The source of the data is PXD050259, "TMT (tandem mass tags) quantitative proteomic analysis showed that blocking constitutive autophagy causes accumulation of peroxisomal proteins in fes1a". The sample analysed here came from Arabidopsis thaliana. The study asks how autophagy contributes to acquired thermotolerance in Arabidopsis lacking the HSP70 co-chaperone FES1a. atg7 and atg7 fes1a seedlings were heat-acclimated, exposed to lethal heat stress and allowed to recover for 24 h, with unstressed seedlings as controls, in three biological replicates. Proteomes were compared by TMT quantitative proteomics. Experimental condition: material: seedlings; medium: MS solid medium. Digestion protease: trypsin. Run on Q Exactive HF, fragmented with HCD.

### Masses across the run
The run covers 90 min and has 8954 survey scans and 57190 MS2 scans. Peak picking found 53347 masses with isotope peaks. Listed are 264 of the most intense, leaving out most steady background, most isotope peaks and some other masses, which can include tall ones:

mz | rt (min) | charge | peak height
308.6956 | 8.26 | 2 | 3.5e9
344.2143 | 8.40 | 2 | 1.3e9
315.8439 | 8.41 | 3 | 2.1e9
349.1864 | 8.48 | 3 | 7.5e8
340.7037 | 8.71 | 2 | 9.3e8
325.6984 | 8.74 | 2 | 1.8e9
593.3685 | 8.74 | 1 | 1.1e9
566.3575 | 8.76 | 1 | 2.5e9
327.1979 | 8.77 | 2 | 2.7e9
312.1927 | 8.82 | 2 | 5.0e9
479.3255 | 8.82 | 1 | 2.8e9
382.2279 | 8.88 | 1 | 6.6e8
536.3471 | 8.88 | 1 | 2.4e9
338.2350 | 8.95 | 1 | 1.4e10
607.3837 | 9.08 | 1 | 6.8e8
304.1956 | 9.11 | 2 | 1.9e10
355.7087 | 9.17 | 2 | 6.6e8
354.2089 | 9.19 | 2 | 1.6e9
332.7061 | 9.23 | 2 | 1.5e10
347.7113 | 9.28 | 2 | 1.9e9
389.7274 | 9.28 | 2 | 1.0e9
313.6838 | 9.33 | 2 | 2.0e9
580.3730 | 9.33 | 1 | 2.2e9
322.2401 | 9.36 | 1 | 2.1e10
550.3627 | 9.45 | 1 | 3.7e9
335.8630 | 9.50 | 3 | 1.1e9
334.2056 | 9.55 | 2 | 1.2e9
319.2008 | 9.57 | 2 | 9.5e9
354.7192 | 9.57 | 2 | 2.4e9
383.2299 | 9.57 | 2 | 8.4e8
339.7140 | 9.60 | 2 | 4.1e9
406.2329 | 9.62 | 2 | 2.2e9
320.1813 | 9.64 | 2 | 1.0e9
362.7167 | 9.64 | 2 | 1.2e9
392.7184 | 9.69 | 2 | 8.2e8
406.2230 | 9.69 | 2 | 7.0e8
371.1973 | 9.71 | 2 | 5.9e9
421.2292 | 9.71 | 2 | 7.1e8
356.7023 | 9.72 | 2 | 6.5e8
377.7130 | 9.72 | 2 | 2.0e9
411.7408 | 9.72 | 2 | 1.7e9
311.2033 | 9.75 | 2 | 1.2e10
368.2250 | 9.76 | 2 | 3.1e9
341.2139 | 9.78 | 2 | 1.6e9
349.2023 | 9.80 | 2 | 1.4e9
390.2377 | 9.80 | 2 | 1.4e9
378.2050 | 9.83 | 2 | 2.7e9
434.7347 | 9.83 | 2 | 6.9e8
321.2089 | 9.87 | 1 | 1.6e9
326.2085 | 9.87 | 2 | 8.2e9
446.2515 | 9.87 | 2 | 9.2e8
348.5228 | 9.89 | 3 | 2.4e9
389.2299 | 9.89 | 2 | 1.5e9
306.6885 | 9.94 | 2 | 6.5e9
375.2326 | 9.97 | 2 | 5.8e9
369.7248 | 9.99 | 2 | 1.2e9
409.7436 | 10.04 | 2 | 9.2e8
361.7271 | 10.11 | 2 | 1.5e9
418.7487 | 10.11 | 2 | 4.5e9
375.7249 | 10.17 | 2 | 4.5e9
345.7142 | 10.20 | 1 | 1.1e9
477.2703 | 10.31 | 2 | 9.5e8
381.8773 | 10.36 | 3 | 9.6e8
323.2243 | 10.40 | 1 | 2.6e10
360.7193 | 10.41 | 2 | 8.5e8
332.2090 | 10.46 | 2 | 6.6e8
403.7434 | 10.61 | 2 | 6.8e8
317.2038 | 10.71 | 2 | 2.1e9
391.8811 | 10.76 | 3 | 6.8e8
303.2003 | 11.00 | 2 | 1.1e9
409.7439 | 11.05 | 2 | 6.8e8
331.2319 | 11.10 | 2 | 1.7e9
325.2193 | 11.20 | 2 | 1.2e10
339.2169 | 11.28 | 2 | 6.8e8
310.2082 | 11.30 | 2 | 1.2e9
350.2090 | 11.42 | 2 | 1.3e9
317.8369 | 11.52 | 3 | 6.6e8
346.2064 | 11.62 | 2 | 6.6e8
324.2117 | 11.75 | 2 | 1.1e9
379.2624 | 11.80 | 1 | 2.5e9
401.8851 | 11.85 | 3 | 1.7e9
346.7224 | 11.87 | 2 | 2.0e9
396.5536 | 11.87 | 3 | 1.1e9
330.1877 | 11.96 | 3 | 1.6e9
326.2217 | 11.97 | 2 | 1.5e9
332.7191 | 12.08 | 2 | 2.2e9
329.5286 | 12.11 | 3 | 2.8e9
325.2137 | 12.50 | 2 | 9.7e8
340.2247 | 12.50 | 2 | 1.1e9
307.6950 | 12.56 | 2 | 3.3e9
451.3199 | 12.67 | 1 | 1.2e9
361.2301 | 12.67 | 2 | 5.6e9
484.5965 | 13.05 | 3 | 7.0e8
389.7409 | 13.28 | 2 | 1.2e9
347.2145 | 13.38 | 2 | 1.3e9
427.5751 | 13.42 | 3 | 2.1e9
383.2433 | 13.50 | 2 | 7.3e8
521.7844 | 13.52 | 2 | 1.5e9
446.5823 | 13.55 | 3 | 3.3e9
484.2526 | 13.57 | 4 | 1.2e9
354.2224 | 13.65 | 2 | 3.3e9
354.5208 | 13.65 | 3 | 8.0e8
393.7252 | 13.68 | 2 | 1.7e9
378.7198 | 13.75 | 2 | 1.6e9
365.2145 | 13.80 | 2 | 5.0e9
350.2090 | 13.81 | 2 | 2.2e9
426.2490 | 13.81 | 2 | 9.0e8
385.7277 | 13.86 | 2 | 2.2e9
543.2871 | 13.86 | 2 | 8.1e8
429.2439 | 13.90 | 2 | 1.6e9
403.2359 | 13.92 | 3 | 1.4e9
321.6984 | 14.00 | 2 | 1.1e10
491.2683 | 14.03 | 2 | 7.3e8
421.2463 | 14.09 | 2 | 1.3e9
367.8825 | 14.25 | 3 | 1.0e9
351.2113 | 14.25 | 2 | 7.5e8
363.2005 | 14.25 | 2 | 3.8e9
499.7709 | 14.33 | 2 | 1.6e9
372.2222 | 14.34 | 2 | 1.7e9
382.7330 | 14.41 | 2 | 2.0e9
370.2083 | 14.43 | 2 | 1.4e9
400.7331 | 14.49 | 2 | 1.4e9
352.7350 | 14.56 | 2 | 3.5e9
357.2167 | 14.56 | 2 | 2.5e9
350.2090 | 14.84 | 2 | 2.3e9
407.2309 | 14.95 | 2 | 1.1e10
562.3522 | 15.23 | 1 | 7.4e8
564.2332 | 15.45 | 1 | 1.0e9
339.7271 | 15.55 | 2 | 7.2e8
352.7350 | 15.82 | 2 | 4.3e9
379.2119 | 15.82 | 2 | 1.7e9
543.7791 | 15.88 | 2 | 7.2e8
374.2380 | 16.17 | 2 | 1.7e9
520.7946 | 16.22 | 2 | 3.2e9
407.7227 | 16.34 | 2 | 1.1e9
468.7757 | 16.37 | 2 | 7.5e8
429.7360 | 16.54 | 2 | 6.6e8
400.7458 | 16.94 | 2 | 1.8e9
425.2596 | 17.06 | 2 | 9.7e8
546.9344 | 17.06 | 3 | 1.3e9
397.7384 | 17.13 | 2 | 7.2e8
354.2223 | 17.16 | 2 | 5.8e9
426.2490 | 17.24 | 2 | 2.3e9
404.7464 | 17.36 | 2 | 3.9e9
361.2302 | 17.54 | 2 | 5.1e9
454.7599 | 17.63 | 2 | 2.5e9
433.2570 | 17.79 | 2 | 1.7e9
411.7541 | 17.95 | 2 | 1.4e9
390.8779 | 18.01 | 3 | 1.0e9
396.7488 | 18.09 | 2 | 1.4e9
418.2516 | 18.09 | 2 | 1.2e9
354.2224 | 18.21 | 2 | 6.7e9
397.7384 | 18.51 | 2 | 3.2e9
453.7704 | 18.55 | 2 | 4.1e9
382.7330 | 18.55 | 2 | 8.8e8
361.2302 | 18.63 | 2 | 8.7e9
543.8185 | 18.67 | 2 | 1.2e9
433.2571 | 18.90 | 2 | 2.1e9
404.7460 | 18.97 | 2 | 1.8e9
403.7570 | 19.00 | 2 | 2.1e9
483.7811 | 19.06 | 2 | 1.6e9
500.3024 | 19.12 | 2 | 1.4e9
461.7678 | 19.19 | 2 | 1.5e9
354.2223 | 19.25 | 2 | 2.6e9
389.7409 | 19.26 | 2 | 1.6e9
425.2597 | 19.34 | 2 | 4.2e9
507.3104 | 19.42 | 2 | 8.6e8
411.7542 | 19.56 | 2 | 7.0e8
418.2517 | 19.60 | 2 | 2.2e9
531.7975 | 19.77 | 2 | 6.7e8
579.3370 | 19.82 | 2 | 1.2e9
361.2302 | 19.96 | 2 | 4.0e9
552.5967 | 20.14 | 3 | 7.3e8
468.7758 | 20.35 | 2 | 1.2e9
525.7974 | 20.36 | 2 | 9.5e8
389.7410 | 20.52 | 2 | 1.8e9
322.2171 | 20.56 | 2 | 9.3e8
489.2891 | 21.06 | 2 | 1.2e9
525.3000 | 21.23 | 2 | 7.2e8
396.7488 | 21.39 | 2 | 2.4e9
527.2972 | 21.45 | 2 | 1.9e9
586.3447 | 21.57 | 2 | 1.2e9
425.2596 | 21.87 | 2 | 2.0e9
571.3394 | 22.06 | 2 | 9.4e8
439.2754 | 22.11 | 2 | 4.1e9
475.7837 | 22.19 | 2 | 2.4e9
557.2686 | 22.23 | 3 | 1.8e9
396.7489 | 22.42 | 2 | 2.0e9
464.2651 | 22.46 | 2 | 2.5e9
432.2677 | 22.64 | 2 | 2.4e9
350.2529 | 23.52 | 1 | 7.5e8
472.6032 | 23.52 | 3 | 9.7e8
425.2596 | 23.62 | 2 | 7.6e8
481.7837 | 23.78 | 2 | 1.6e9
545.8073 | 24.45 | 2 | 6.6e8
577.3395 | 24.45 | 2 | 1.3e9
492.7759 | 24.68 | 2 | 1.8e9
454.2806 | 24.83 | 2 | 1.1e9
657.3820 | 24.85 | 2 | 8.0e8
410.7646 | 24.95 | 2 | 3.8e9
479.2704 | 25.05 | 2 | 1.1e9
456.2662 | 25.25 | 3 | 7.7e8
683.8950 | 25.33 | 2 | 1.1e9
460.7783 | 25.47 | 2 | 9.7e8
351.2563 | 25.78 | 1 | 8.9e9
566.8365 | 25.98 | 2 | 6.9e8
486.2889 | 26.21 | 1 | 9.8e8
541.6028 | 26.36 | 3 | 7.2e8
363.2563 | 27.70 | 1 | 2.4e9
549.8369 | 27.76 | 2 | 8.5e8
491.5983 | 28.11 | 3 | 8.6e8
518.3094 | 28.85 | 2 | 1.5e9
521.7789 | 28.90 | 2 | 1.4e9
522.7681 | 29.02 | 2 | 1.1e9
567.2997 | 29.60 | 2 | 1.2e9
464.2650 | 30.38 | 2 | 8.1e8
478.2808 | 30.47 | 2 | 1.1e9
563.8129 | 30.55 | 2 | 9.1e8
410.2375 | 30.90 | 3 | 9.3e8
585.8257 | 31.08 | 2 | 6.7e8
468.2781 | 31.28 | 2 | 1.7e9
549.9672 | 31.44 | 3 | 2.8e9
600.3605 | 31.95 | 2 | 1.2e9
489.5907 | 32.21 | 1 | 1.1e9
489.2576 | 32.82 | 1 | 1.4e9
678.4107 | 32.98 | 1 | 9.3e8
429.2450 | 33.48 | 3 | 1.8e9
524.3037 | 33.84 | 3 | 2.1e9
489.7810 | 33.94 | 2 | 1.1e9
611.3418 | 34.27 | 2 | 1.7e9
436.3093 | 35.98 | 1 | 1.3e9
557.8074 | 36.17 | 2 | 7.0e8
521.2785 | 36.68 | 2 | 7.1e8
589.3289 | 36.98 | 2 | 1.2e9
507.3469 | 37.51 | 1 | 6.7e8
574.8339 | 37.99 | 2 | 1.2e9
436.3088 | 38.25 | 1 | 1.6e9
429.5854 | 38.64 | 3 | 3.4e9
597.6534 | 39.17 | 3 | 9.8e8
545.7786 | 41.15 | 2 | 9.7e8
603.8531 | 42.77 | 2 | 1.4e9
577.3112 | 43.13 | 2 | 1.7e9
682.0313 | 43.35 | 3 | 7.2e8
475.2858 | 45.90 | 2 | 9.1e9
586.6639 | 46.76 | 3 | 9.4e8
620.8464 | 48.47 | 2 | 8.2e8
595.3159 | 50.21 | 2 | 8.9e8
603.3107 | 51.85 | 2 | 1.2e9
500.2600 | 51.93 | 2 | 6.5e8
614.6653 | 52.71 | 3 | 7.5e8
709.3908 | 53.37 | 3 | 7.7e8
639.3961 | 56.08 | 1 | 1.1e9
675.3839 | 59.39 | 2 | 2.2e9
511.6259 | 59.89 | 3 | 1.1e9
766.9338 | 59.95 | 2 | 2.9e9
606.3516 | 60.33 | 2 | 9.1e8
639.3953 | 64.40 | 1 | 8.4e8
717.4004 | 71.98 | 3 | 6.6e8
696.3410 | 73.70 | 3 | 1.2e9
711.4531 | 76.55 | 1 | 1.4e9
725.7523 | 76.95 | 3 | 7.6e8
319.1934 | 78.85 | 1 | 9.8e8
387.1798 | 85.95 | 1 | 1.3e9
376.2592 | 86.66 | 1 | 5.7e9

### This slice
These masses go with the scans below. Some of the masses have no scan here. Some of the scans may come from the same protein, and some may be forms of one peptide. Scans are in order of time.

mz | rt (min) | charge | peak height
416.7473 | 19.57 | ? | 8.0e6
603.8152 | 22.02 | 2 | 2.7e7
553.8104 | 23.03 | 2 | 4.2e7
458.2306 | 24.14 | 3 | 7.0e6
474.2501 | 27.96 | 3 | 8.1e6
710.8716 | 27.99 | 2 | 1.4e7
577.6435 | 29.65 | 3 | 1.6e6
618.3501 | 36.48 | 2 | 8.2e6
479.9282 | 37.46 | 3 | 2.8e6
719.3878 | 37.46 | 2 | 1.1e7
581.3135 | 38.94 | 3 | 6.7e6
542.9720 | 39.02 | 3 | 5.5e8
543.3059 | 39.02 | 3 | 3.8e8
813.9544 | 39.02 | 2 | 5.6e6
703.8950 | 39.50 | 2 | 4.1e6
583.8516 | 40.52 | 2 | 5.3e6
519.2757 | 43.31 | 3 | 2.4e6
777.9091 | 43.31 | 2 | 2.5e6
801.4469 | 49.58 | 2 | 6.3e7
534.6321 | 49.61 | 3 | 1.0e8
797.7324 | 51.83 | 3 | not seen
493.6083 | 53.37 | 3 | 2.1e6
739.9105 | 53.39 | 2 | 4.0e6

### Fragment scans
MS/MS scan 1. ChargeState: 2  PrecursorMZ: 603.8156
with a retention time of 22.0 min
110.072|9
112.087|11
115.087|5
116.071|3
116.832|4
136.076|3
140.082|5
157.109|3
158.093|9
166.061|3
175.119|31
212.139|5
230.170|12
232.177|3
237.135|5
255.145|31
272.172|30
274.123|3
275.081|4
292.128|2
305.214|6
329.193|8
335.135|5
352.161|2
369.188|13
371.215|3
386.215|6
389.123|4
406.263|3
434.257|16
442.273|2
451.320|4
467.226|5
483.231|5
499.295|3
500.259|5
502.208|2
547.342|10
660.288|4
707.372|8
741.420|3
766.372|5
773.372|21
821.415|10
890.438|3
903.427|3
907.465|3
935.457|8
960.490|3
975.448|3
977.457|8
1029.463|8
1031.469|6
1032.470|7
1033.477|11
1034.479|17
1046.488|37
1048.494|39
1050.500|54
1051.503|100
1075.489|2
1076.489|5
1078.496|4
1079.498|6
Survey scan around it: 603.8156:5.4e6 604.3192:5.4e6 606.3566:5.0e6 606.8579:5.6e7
Proposed peptide: (+304.21)-ELC(+57.02)NNPR 99%
From: Long chain acyl-CoA synthetase 6, peroxisomal (LACS6, Q8LPS1)
Marked peaks: 112.087 = immonium R-17; 157.109 = y1-18; 158.093 = y1-17; 175.119 = y1; 255.145 = y2-17; 272.172 = y2; 305.214 = intact tag; 369.188 = y3-17; 386.215 = y3; 389.123 = internal-C(+57.02)NN; 406.263 = a1; 434.257 = b1; 483.231 = y4-17; 500.259 = y4; 502.208 = internal-LC(+57.02)NN; 547.342 = b2; 660.288 = y5; 707.372 = b3; 773.372 = y6; 821.415 = b4; 907.465 = a5; 935.457 = b5

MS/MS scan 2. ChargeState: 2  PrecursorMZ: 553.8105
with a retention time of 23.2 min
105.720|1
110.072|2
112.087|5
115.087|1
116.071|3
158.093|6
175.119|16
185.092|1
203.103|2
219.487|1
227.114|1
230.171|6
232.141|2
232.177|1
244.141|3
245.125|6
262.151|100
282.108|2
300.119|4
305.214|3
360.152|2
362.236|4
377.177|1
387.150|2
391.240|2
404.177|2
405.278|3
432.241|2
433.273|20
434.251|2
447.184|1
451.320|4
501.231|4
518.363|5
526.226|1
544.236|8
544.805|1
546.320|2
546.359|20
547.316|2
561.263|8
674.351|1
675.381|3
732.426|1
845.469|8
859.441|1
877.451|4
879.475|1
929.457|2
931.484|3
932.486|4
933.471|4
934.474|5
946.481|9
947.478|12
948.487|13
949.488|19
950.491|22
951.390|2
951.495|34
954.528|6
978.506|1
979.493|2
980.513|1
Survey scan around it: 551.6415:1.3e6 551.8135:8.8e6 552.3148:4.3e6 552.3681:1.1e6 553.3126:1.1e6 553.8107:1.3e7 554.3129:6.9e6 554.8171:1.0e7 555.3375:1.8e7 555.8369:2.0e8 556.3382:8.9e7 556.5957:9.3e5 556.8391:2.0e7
Proposed peptide: (+304.21)-GAIPSDSR 99%
From: Probable voltage-gated potassium channel subunit beta (KAB1, O23016)
Marked peaks: 112.087 = immonium R-17; 158.093 = y1-17; 175.119 = y1; 185.092 = internal-PS; 244.141 = y2-18; 245.125 = y2-17; 262.151 = y2; 282.108 = internal-PSD-18; 300.119 = internal-PSD; 305.214 = intact tag; 360.152 = y3-17; 362.236 = b1; 377.177 = y3; 387.150 = internal-PSDS; 405.278 = a2; 433.273 = b2; 447.184 = y4-17; 518.363 = a3; 544.236 = y5-17; 544.805 = p-18^2+; 546.359 = b3; 561.263 = y5; 674.351 = y6; 845.469 = b6

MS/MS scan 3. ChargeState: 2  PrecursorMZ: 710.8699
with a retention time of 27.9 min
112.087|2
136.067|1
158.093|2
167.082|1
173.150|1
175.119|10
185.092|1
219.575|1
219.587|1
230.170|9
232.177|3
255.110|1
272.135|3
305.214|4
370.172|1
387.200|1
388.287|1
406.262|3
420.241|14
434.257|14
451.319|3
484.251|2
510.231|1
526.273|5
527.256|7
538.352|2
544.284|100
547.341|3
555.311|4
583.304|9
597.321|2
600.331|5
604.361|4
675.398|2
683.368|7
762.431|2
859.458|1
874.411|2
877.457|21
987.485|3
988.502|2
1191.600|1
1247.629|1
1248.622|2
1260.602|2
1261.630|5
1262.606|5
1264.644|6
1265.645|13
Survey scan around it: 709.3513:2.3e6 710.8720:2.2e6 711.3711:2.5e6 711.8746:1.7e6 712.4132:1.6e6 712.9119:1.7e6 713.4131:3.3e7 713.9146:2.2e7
Proposed peptide: (+304.21)-ELGASDPSANR 99%
From: Long chain acyl-CoA synthetase 6, peroxisomal (LACS6, Q8LPS1)
Marked peaks: 112.087 = immonium R-17; 158.093 = y1-17; 167.082 = internal-PS-18; 175.119 = y1; 185.092 = internal-PS; 272.135 = y2-17; 305.214 = intact tag; 370.172 = internal-PSAN; 406.262 = a1; 434.257 = b1; 526.273 = y5-18; 527.256 = y5-17; 544.284 = y5; 547.341 = b2; 604.361 = b3; 675.398 = b4; 762.431 = b5; 877.457 = b6; 987.485 = y10

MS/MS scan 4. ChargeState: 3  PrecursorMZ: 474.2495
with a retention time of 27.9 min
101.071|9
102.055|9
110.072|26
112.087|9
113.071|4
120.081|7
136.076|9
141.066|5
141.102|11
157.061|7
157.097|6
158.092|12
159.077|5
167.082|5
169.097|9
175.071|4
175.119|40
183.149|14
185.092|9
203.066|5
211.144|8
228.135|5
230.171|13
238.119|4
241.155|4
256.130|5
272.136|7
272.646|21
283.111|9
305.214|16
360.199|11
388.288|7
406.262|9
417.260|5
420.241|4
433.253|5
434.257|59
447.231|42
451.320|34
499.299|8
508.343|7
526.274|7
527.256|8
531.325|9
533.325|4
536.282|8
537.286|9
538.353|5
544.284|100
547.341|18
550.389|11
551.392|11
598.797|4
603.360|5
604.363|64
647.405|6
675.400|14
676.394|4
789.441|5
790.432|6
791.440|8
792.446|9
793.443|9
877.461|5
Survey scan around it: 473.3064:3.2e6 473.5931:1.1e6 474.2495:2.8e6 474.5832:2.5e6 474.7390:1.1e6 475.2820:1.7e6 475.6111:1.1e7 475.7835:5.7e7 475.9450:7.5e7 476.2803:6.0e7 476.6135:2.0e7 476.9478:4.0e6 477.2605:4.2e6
Same neutral mass as scan 3, in a different charge state and at about the same time. Recurring here: that scan's b1, b2, b3, b4, b6, y1 and y5.
Proposed peptide: (+304.21)-ELGASDPSANR 99%
From: Long chain acyl-CoA synthetase 6, peroxisomal (LACS6, Q8LPS1)
Marked peaks: 102.055 = immonium E; 112.087 = immonium R-17; 141.066 = internal-AS-18; 157.097 = internal-PS-28; 158.092 = y1-17; 159.077 = internal-AS; 167.082 = internal-PS-18; 175.071 = internal-SD-28; 175.119 = y1; 185.092 = internal-PS; 203.066 = internal-SD; 238.119 = internal-PSA-18; 256.130 = internal-PSA; 272.136 = y2-17; 272.646 = y5^2+; 305.214 = intact tag; 360.199 = y3; 406.262 = a1; 434.257 = b1; 447.231 = y4; 526.274 = y5-18; 527.256 = y5-17; 544.284 = y5; 547.341 = b2; 604.363 = b3; 647.405 = a4; 675.400 = b4; 877.461 = b6

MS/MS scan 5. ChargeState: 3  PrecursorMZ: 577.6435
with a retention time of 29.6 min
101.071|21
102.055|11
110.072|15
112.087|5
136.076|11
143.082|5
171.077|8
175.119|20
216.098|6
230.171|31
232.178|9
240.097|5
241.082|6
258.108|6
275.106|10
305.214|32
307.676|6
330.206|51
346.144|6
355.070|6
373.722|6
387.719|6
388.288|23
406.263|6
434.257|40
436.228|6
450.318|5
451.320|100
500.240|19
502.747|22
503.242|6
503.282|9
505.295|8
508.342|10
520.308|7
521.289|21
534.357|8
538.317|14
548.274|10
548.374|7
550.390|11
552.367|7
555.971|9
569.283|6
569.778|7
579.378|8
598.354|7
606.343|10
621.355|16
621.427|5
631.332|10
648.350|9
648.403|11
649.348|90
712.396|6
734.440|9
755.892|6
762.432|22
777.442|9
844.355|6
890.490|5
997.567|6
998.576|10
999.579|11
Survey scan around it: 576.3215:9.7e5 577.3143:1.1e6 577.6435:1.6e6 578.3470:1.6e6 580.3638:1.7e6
Proposed peptide: (+304.21)-ESQIQENM(+15.99)K(+304.21) 99%
From: Probable voltage-gated potassium channel subunit beta (KAB1, O23016)
Marked peaks: 101.071 = immonium Q; 102.055 = immonium E; 305.214 = intact tag; 406.263 = a1; 434.257 = b1; 451.320 = y1; 503.282 = b2-18; 521.289 = b2; 534.357 = y2-64; 598.354 = y2; 621.355 = a3; 631.332 = b3-18; 648.403 = y3-64; 649.348 = b3; 712.396 = y3; 734.440 = a4; 762.432 = b4; 777.442 = y4-64; 890.490 = b5

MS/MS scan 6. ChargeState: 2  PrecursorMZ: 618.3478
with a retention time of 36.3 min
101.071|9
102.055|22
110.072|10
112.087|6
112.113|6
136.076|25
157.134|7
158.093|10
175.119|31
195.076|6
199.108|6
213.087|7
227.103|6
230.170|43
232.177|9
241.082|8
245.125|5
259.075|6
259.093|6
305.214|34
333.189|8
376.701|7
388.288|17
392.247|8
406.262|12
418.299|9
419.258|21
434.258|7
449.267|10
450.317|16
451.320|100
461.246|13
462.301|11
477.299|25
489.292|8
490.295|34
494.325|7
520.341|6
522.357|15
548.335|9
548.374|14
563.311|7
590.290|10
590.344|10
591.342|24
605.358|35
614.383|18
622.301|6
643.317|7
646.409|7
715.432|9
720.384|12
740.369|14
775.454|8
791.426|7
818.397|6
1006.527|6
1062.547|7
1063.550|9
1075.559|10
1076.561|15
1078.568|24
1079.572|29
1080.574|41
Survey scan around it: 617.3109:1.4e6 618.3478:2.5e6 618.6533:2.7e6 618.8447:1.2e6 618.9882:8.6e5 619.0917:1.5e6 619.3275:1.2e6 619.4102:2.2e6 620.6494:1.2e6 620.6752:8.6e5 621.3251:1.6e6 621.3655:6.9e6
Proposed peptide: (+304.21)-LVEEAQSR 90%
From: Copper-transporting ATPase PAA1, chloroplastic (PAA1, Q9SZC9)
Marked peaks: 101.071 = immonium Q; 102.055 = immonium E; 112.087 = immonium R-17; 158.093 = y1-17; 175.119 = y1; 245.125 = y2-17; 305.214 = intact tag; 418.299 = b1; 461.246 = y4; 590.290 = y5; 646.409 = b3; 775.454 = b4; 818.397 = y7

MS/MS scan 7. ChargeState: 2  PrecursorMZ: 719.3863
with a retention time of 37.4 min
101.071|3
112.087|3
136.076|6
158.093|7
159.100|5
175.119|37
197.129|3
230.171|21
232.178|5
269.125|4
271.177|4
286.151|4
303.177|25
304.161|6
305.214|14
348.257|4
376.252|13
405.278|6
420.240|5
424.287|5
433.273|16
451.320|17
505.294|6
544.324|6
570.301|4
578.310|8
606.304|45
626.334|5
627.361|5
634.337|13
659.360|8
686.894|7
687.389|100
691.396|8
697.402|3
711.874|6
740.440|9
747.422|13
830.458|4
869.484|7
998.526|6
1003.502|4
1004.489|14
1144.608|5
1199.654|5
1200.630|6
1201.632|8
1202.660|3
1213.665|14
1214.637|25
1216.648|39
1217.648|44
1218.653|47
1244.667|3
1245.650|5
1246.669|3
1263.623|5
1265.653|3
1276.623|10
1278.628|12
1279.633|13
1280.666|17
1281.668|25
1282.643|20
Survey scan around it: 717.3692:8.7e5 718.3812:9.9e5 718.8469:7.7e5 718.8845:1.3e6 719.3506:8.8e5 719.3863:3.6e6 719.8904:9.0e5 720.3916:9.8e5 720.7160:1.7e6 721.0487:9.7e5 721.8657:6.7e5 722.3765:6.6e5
Proposed peptide: (+304.21)-AEEIM(+15.99)GQAIR 90%
From: Probable voltage-gated potassium channel subunit beta (KAB1, O23016)
Marked peaks: 101.071 = immonium Q; 112.087 = immonium R-17; 158.093 = y1-17; 175.119 = y1; 271.177 = y2-17; 305.214 = intact tag; 348.257 = a1; 376.252 = b1; 505.294 = b2; 544.324 = y5; 627.361 = y6-64; 634.337 = b3; 687.389 = p-64^2+; 740.440 = y7-64; 747.422 = b4; 830.458 = b5-64; 869.484 = y8-64; 998.526 = y9-64; 1199.654 = b9-64; 1245.650 = b9-18

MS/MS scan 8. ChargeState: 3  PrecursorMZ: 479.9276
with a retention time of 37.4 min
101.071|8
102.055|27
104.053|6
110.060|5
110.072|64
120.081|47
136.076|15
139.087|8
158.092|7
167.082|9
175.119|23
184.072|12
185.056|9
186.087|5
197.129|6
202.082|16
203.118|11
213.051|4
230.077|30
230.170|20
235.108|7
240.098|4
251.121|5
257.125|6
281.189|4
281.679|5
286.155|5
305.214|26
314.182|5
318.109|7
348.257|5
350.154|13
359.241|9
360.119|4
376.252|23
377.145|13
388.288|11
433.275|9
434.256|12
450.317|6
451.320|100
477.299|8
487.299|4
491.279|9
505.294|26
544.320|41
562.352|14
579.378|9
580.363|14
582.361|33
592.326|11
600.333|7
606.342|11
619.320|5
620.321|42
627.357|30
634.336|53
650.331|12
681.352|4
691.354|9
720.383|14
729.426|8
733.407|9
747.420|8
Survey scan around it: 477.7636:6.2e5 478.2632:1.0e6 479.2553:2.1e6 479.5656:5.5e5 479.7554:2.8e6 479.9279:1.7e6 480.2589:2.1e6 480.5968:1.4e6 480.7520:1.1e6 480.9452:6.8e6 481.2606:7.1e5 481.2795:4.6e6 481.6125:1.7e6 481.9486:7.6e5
The same neutral mass as scan 7, at another charge and at about the same time. The peaks in common include that scan's b1, b2, b3, b4, y1 and y5.
Proposed peptide: (+304.21)-AEEIM(+15.99)GQAIR 99%
From: Probable voltage-gated potassium channel subunit beta (KAB1, O23016)
Marked peaks: 101.071 = immonium Q; 102.055 = immonium E; 104.053 = immonium M; 158.092 = y1-17; 175.119 = y1; 257.125 = internal-GQA; 305.214 = intact tag; 348.257 = a1; 359.241 = y3; 376.252 = b1; 477.299 = a2; 487.299 = y4; 505.294 = b2; 544.320 = y5; 606.342 = a3; 627.357 = y6-64; 634.336 = b3; 691.354 = y6; 747.420 = b4

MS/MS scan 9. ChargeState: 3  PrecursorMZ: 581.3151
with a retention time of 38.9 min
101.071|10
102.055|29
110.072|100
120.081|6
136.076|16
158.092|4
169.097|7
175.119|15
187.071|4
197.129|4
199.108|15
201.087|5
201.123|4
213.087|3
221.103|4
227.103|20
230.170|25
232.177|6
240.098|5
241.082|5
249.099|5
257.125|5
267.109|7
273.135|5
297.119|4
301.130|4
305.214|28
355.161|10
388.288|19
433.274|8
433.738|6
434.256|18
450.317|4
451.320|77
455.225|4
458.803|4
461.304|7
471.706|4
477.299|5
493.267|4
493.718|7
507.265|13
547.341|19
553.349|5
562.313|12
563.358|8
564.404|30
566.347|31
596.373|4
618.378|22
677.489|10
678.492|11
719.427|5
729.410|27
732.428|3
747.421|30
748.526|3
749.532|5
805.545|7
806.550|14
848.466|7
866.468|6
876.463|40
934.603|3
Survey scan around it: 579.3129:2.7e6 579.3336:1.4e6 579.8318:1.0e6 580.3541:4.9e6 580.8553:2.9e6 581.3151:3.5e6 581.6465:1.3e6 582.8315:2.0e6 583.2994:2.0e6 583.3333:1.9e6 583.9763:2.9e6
Proposed peptide: (+304.21)-ELAEEHYK(+304.21)D 99%
From: Nucleoside diphosphate kinase II, chloroplastic (NDPK2, O64903)
Marked peaks: 102.055 = immonium E; 110.072 = immonium H; 136.076 = immonium Y; 305.214 = intact tag; 433.738 = y4^2+; 434.256 = b1; 507.265 = b6^2+; 547.341 = b2; 566.347 = y2; 618.378 = b3; 719.427 = a4; 729.410 = y3; 747.421 = b4; 848.466 = y4-18; 866.468 = y4; 876.463 = b5

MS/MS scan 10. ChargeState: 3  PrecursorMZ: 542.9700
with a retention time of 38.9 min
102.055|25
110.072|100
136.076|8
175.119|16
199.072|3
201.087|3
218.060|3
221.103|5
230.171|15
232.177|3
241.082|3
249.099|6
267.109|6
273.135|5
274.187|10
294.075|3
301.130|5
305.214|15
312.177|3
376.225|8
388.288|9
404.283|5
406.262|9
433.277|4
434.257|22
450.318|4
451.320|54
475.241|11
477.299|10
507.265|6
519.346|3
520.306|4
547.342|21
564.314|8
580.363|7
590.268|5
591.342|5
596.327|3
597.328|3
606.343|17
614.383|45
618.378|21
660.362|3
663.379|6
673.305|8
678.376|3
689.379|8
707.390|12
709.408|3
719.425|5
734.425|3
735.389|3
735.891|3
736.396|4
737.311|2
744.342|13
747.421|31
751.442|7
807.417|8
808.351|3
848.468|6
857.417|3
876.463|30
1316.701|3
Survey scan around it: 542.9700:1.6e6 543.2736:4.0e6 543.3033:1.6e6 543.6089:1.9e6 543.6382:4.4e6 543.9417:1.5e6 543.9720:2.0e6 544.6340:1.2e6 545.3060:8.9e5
Against scan 9, the neutral mass is about 115.04 Da lighter. The peaks in common include that scan's b1, b2, b3, b4, b5 and b6^2+. Moved by the same mass, divided by the ion's charge: that scan's y2 to 451.320 (y1 here), y3 to 614.383 (y2 here), y4 to 751.442 (y3 here), y4^2+ to 376.225 (y3^2+ here).
Proposed peptide: (+304.21)-ELAEEHYK(+304.21) 99%
From: Nucleoside diphosphate kinase II, chloroplastic (NDPK2, O64903)
Marked peaks: 102.055 = immonium E; 110.072 = immonium H; 136.076 = immonium Y; 201.087 = internal-AE; 249.099 = internal-EH-18; 267.109 = internal-EH; 273.135 = internal-HY-28; 301.130 = internal-HY; 305.214 = intact tag; 376.225 = y3^2+; 406.262 = a1; 434.257 = b1; 451.320 = y1; 507.265 = b6^2+; 519.346 = a2; 547.342 = b2; 597.328 = y7^2+; 614.383 = y2; 618.378 = b3; 719.425 = a4; 747.421 = b4; 751.442 = y3; 848.468 = a5; 876.463 = b5

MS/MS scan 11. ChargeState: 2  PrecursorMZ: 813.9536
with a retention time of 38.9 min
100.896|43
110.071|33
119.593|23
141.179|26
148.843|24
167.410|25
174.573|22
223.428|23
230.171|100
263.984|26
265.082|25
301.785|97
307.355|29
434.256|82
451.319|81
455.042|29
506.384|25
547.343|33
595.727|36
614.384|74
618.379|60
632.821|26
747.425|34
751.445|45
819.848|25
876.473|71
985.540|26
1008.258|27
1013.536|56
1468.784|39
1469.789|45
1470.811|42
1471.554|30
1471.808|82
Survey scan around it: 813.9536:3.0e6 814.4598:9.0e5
Same neutral mass as scan 10, in a different charge state and at about the same time. Recurring here: that scan's b1, b2, b3, b4, b5, y1, y2 and y3.
Proposed peptide: (+304.21)-ELAEEHYK(+304.21) 99%
From: Nucleoside diphosphate kinase II, chloroplastic (NDPK2, O64903)
Marked peaks: 110.071 = immonium H; 434.256 = b1; 451.319 = y1; 547.343 = b2; 614.384 = y2; 618.379 = b3; 747.425 = b4; 751.445 = y3; 876.473 = b5; 1013.536 = b6

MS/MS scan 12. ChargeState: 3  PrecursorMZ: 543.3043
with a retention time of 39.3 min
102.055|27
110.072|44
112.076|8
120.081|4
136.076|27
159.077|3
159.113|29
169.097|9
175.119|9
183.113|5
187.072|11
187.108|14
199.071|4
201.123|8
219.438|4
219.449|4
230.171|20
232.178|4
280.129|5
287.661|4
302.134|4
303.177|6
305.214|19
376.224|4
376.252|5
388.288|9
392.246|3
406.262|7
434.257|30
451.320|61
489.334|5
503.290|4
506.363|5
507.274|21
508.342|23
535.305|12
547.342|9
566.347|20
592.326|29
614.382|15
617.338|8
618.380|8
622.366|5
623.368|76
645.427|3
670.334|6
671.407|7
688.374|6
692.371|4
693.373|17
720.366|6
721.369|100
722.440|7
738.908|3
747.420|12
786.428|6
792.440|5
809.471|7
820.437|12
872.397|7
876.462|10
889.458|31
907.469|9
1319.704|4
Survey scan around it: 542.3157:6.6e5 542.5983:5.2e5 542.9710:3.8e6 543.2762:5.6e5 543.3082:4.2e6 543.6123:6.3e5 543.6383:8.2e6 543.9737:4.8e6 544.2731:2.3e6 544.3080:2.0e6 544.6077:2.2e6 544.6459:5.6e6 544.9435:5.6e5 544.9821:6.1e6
Proposed peptide: (+304.21)-ELAEEHYK(+304.21) via the M+1 peak 99%
From: Nucleoside diphosphate kinase II, chloroplastic (NDPK2, O64903)
Marked peaks: 102.055 = immonium E; 110.072 = immonium H; 136.076 = immonium Y; 305.214 = intact tag; 376.224 = y3^2+; 406.262 = a1; 434.257 = b1; 451.320 = y1; 547.342 = b2; 614.382 = y2; 618.380 = b3; 747.420 = b4; 876.462 = b5

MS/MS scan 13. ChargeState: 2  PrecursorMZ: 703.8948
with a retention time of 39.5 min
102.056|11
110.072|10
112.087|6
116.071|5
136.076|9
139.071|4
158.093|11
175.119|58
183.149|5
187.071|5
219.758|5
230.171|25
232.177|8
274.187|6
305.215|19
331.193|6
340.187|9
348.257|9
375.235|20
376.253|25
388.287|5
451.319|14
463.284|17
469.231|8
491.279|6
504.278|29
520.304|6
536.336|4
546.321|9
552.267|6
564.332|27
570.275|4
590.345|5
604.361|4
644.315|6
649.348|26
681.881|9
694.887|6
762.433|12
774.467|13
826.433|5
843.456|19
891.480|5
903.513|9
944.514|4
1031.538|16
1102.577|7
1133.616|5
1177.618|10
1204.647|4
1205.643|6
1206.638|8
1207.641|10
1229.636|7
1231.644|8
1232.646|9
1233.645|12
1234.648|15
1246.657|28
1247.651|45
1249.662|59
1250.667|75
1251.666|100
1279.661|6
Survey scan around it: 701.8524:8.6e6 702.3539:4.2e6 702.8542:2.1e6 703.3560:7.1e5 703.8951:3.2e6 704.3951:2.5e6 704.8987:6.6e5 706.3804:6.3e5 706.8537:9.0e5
Proposed peptide: (+304.21)-ASTPIEETVR 99%
From: Probable voltage-gated potassium channel subunit beta (KAB1, O23016)
Marked peaks: 102.056 = immonium E; 112.087 = immonium R-17; 158.093 = y1-17; 175.119 = y1; 274.187 = y2; 305.215 = intact tag; 340.187 = internal-PIE; 348.257 = a1; 375.235 = y3; 376.253 = b1; 463.284 = b2; 469.231 = internal-PIEE; 504.278 = y4; 536.336 = a3; 546.321 = b3-18; 564.332 = b3; 570.275 = internal-PIEET; 694.887 = p-18^2+; 774.467 = b5; 826.433 = y7-17; 843.456 = y7; 903.513 = b6; 944.514 = y8; 1031.538 = y9

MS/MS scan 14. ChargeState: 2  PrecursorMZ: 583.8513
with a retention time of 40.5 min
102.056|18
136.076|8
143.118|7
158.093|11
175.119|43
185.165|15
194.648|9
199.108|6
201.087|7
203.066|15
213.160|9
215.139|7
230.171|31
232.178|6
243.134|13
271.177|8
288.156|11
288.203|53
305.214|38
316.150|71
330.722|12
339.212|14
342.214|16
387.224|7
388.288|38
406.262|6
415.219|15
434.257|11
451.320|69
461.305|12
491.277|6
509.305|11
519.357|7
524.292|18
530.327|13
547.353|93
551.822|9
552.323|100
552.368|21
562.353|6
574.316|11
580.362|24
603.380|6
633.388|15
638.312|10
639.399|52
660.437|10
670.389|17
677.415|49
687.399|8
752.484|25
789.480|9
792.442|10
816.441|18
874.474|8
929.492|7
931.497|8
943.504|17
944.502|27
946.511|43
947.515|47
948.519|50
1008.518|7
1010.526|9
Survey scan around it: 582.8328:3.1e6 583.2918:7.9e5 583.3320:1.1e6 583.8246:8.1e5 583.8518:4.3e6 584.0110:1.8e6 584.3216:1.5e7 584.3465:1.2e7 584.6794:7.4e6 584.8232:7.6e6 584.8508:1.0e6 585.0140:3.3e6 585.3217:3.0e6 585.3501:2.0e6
Proposed peptide: SDIVISTK(+304.21) 99%
From: Probable voltage-gated potassium channel subunit beta (KAB1, O23016)
Marked peaks: 203.066 = b2; 288.156 = a3; 305.214 = intact tag; 316.150 = b3; 387.224 = a4; 415.219 = b4; 451.320 = y1; 552.368 = y2; 639.399 = y3; 752.484 = y4

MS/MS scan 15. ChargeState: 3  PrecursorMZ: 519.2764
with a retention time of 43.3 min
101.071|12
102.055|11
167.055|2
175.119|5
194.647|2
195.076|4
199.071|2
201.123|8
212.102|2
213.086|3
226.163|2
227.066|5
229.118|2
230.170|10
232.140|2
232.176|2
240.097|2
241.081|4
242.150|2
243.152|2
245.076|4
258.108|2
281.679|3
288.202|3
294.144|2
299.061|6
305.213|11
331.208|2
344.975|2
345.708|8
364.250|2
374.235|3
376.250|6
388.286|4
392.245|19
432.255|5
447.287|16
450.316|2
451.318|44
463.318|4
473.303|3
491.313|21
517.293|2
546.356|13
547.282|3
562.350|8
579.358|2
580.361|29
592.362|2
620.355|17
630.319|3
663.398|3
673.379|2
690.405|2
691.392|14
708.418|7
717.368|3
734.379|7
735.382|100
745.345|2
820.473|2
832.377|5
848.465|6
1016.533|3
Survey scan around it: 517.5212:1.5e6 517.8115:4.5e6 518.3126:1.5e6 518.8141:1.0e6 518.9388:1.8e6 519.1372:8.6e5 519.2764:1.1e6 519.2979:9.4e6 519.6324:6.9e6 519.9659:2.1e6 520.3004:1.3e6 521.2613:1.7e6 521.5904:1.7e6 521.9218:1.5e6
Proposed peptide: (+304.21)-AAVLSDM(+15.99)DTVGR via the M+1 peak 90%
From: Long chain acyl-CoA synthetase 6, peroxisomal (LACS6, Q8LPS1)
Marked peaks: 175.119 = y1; 232.140 = y2; 305.213 = intact tag; 331.208 = y3; 376.250 = b1; 432.255 = y4; 447.287 = b2; 546.356 = b3; 547.282 = y5; 630.319 = y6-64; 745.345 = y7-64; 832.377 = y8-64

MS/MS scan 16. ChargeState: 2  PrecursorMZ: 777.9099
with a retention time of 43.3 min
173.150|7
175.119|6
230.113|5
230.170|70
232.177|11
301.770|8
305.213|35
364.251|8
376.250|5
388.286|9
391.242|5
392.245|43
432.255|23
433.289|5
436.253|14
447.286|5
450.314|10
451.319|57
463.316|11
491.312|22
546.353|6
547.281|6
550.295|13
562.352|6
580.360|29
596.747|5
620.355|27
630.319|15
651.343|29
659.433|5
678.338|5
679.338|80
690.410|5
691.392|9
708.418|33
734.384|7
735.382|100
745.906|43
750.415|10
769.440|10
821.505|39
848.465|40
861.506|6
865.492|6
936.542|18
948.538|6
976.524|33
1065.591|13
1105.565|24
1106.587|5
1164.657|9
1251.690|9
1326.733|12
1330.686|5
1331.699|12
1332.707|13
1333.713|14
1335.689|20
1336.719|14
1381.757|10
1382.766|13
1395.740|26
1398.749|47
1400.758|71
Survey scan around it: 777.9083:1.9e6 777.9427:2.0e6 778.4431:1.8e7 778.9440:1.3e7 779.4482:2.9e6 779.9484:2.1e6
Proposed peptide: (+304.21)-AAVLSDM(+15.99)DTVGR 90%
From: Long chain acyl-CoA synthetase 6, peroxisomal (LACS6, Q8LPS1)
Marked peaks: 175.119 = y1; 305.213 = intact tag; 376.250 = b1; 432.255 = y4; 447.286 = b2; 546.353 = b3; 547.281 = y5; 630.319 = y6-64; 659.433 = b4; 745.906 = p-64^2+; 861.506 = b6; 1105.565 = b8-18
Likely interfering peptide: (+304.21)-SVEDIQEK(+304.21), 2+, precursor 778.45. Ions: 451.319 = y1; 491.312 = b2; 580.360 = y2; 620.355 = b3; 708.418 = y3; 735.382 = b4; 821.505 = y4; 848.465 = b5; 976.524 = b6

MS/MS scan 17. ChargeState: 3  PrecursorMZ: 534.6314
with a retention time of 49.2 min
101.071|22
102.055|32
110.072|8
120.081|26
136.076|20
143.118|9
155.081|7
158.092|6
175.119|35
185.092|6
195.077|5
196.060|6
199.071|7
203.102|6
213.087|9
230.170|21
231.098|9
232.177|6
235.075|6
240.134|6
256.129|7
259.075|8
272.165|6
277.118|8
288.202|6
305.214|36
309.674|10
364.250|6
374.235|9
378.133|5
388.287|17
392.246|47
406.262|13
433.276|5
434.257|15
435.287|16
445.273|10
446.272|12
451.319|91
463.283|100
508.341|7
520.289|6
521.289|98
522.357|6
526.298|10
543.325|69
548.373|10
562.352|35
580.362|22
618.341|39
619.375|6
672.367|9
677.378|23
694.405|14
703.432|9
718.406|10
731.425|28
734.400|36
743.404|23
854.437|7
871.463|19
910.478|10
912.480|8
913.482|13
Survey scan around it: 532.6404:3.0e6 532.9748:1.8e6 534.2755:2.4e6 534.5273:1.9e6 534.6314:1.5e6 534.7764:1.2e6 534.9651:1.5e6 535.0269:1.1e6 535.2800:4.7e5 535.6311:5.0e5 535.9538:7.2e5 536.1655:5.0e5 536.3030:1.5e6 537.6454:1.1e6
Proposed peptide: (+304.21)-TDPLQAEPGTIR 99%
From: Nucleoside diphosphate kinase II, chloroplastic (NDPK2, O64903)
Marked peaks: 101.071 = immonium Q; 102.055 = immonium E; 158.092 = y1-17; 175.119 = y1; 256.129 = internal-PGT; 272.165 = y5^2+; 288.202 = y2; 305.214 = intact tag; 406.262 = b1; 446.272 = y4; 521.289 = b2; 526.298 = y5-17; 543.325 = y5; 618.341 = b3; 672.367 = y6; 703.432 = a4; 731.425 = b4; 743.404 = y7; 854.437 = y8-17; 871.463 = y8
Likely interfering peptide: (+304.21)-SAVDGLTEM(+15.99)SENEK(+304.21), 4+, precursor 534.28. Ions: 451.319 = y1; 463.283 = b2; 562.352 = b3; 580.362 = y2; 677.378 = b4; 694.405 = y3; 734.400 = b5; 910.478 = y5

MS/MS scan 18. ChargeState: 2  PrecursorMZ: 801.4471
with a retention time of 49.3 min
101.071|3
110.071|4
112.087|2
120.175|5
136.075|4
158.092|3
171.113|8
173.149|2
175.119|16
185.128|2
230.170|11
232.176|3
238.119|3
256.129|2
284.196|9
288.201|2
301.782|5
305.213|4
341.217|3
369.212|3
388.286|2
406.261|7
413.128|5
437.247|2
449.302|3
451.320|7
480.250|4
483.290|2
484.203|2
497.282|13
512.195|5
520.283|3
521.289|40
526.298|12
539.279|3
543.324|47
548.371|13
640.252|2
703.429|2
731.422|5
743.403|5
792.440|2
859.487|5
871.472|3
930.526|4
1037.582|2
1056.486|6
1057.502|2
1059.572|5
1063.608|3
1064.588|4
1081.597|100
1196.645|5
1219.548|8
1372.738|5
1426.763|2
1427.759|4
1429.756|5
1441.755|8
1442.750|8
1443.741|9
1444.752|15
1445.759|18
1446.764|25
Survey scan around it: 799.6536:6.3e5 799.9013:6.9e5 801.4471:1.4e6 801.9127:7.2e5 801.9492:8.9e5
Same neutral mass as scan 17, at another charge and at about the same time. The peaks in common include scan 17's b1, b2, b4, y1, y2, y5, y7 and y8.
Proposed peptide: (+304.21)-TDPLQAEPGTIR 99%
From: Nucleoside diphosphate kinase II, chloroplastic (NDPK2, O64903)
Marked peaks: 101.071 = immonium Q; 112.087 = immonium R-17; 158.092 = y1-17; 175.119 = y1; 238.119 = internal-PGT-18; 256.129 = internal-PGT; 288.201 = y2; 305.213 = intact tag; 369.212 = internal-PGTI; 406.261 = b1; 521.289 = b2; 526.298 = y5-17; 539.279 = internal-PLQAE; 543.324 = y5; 703.429 = a4; 731.422 = b4; 743.403 = y7; 792.440 = p-18^2+; 859.487 = b5; 871.472 = y8; 930.526 = b6; 1059.572 = b7; 1063.608 = y10-18; 1064.588 = y10-17; 1081.597 = y10; 1196.645 = y11; 1427.759 = b11

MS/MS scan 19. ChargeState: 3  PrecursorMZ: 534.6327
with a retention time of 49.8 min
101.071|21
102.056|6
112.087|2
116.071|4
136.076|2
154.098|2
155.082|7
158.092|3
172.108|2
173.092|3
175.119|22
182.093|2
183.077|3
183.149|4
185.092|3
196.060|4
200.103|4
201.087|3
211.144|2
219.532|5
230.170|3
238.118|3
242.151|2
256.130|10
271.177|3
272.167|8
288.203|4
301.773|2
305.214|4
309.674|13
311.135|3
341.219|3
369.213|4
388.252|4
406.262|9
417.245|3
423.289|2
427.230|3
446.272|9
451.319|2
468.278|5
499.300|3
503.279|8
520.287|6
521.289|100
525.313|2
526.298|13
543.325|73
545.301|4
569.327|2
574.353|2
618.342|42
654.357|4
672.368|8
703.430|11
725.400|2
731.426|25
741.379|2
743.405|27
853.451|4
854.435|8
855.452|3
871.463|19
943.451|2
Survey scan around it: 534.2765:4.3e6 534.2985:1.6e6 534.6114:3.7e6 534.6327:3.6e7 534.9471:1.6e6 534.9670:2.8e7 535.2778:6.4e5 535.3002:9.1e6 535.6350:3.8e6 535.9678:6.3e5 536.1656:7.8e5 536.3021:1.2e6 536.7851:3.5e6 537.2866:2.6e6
The same neutral mass as scan 18, at another charge and at about the same time. The peaks in common include scan 18's b1, b2, b4, y1, y2, y5, y7 and y8.
Proposed peptide: (+304.21)-TDPLQAEPGTIR 99%
From: Nucleoside diphosphate kinase II, chloroplastic (NDPK2, O64903)
Marked peaks: 101.071 = immonium Q; 102.056 = immonium E; 112.087 = immonium R-17; 155.082 = internal-PG; 158.092 = y1-17; 172.108 = internal-QA-28; 173.092 = internal-AE-28; 175.119 = y1; 183.077 = internal-AE-18; 183.149 = internal-PL-28; 200.103 = internal-QA; 201.087 = internal-AE; 211.144 = internal-PL; 238.118 = internal-PGT-18; 242.151 = internal-LQ; 256.130 = internal-PGT; 271.177 = y2-17; 272.167 = y5^2+; 288.203 = y2; 305.214 = intact tag; 369.213 = internal-PGTI; 406.262 = b1; 427.230 = y8-18^2+; 446.272 = y4; 503.279 = b2-18; 521.289 = b2; 525.313 = y5-18; 526.298 = y5-17; 543.325 = y5; 618.342 = b3; 654.357 = y6-18; 672.368 = y6; 703.430 = a4; 725.400 = y7-18; 731.426 = b4; 743.405 = y7; 853.451 = y8-18; 854.435 = y8-17; 871.463 = y8

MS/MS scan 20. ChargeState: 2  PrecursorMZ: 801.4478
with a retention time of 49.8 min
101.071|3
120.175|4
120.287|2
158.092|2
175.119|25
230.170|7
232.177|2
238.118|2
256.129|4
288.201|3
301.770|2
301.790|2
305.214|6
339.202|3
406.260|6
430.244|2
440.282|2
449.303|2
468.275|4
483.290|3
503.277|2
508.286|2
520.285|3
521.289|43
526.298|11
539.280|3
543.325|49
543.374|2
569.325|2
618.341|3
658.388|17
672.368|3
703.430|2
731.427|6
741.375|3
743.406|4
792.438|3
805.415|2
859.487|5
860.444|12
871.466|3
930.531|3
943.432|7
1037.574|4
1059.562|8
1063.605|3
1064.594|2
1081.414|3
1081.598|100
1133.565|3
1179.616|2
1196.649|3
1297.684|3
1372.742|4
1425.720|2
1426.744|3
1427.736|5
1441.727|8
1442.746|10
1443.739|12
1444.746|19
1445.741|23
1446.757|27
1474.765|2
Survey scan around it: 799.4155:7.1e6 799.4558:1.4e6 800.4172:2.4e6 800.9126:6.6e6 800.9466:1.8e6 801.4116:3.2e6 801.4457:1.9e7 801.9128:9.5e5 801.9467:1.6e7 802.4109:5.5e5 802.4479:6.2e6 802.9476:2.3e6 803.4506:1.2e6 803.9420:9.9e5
The same precursor as scan 18. Recurring here: that scan's b6, b7, y1, y2, y5, y7, y8 and y10.
Proposed peptide: (+304.21)-TDPLQAEPGTIR 99%
From: Nucleoside diphosphate kinase II, chloroplastic (NDPK2, O64903)
Marked peaks: 101.071 = immonium Q; 158.092 = y1-17; 175.119 = y1; 238.118 = internal-PGT-18; 256.129 = internal-PGT; 288.201 = y2; 305.214 = intact tag; 339.202 = internal-PLQ; 406.260 = b1; 503.277 = b2-18; 521.289 = b2; 526.298 = y5-17; 539.280 = internal-PLQAE; 543.325 = y5; 618.341 = b3; 672.368 = y6; 703.430 = a4; 731.427 = b4; 743.406 = y7; 792.438 = p-18^2+; 859.487 = b5; 871.466 = y8; 930.531 = b6; 1059.562 = b7; 1081.598 = y10; 1179.616 = y11-17
Likely interfering peptide: (+304.21)-YTGDSDLQLER, 2+, precursor 800.91. Ions: 569.325 = b2; 658.388 = y5; 741.375 = b4; 860.444 = y7; 943.432 = b6

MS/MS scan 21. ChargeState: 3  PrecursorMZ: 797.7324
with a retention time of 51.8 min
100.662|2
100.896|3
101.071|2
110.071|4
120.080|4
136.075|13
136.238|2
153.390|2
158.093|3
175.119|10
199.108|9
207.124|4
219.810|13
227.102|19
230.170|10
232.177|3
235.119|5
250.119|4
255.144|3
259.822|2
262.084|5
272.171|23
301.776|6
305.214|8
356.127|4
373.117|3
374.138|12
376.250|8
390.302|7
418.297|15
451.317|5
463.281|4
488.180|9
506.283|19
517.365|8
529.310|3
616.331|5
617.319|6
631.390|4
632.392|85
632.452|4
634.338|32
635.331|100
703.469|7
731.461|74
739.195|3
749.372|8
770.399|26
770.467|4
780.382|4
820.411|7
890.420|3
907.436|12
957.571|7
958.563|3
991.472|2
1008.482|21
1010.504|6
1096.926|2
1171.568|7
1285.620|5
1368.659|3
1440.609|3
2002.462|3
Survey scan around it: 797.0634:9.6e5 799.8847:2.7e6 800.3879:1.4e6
Proposed peptide: (+304.21)-LVDVPEM(+15.99)NYTSADQPHPR via the M+2 peak 98%
From: Long chain acyl-CoA synthetase 6, peroxisomal (LACS6, Q8LPS1)
Marked peaks: 101.071 = immonium Q; 110.071 = immonium H; 136.075 = immonium Y; 158.093 = y1-17; 175.119 = y1; 199.108 = internal-PE-28; 207.124 = internal-PH-28; 227.102 = internal-PE; 235.119 = internal-PH; 255.144 = y2-17; 262.084 = internal-M(+15.99)N; 272.171 = y2; 305.214 = intact tag; 356.127 = internal-PEM(+15.99)-18; 374.138 = internal-PEM(+15.99); 390.302 = a1; 418.297 = b1; 488.180 = internal-PEM(+15.99)N; 506.283 = y4; 517.365 = b2; 617.319 = y5-17; 632.392 = b3; 634.338 = y5; 703.469 = a4; 731.461 = b4; 749.372 = y6; 820.411 = y7; 890.420 = y8-17; 907.436 = y8; 1008.482 = y9

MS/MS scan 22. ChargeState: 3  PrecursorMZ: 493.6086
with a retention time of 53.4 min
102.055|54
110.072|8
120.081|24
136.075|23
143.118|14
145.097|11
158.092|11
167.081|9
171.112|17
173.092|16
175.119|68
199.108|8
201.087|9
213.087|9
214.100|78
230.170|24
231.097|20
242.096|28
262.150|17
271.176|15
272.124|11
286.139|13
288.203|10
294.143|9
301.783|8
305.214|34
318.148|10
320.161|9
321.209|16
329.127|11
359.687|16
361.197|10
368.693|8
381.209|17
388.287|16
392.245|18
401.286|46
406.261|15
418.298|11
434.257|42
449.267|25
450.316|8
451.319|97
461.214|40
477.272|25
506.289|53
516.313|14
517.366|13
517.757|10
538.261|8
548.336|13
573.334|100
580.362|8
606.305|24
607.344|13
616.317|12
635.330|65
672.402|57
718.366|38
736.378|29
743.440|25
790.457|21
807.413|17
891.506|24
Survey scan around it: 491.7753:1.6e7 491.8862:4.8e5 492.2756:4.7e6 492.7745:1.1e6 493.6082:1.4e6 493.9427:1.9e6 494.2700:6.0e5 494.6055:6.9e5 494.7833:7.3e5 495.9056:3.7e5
Proposed peptide: (+304.21)-SGGETAVGDIIR 99%
From: Copper-transporting ATPase PAA1, chloroplastic (PAA1, Q9SZC9)
Marked peaks: 102.055 = immonium E; 158.092 = y1-17; 175.119 = y1; 271.176 = y2-17; 272.124 = internal-VGD; 286.139 = internal-GDI; 288.203 = y2; 305.214 = intact tag; 392.245 = b1; 401.286 = y3; 449.267 = b2; 506.289 = b3; 516.313 = y4; 573.334 = y5; 635.330 = b4; 672.402 = y6; 718.366 = b5-18; 736.378 = b5; 743.440 = y7; 807.413 = b6

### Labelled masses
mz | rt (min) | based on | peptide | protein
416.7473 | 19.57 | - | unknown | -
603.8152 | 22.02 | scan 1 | (+304.21)-ELC(+57.02)NNPR | LACS6
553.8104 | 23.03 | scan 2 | (+304.21)-GAIPSDSR | KAB1
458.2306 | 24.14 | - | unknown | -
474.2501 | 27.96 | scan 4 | (+304.21)-ELGASDPSANR | LACS6
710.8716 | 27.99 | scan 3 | (+304.21)-ELGASDPSANR | LACS6
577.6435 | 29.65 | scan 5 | (+304.21)-ESQIQENM(+15.99)K(+304.21) | KAB1
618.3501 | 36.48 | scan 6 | (+304.21)-LVEEAQSR | PAA1
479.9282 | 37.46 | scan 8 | (+304.21)-AEEIM(+15.99)GQAIR | KAB1
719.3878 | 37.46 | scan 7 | (+304.21)-AEEIM(+15.99)GQAIR | KAB1
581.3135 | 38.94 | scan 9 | (+304.21)-ELAEEHYK(+304.21)D | NDPK2
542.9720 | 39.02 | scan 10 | (+304.21)-ELAEEHYK(+304.21) | NDPK2
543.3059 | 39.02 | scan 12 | (+304.21)-ELAEEHYK(+304.21) via the M+1 peak | NDPK2
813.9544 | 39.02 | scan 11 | (+304.21)-ELAEEHYK(+304.21) | NDPK2
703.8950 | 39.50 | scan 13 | (+304.21)-ASTPIEETVR | KAB1
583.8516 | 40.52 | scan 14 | SDIVISTK(+304.21) | KAB1
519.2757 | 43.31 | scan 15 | (+304.21)-AAVLSDM(+15.99)DTVGR via the M+1 peak | LACS6
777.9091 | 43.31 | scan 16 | (+304.21)-AAVLSDM(+15.99)DTVGR | LACS6
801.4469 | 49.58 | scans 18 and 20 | (+304.21)-TDPLQAEPGTIR | NDPK2
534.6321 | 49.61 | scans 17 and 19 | (+304.21)-TDPLQAEPGTIR | NDPK2
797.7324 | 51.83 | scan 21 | (+304.21)-LVDVPEM(+15.99)NYTSADQPHPR via the M+2 peak | LACS6
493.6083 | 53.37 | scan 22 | (+304.21)-SGGETAVGDIIR | PAA1
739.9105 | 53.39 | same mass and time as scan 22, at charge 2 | (+304.21)-SGGETAVGDIIR | PAA1

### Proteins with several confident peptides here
- Scans 1, 3, 4, 15, 16 and 21: 4 peptides of Long chain acyl-CoA synthetase 6, peroxisomal (LACS6, Q8LPS1). These scans cover residues 481-498, 617-623, 626-637 and 689-699 of its 701 residues.
- Scans 2, 5, 7, 8, 13 and 14: 5 peptides of Probable voltage-gated potassium channel subunit beta (KAB1, O23016). These scans cover residues 59-68, 75-82, 126-135, 222-229 and 289-297 of its 328 residues.
- Scans 6 and 22: 2 peptides of Copper-transporting ATPase PAA1, chloroplastic (PAA1, Q9SZC9). These scans cover residues 472-491 of its 949 residues.
- Scans 9, 10, 11, 12, 17, 18, 19 and 20: 3 peptides of Nucleoside diphosphate kinase II, chloroplastic (NDPK2, O64903). These scans cover residues 125-133 and 173-184 of its 231 residues.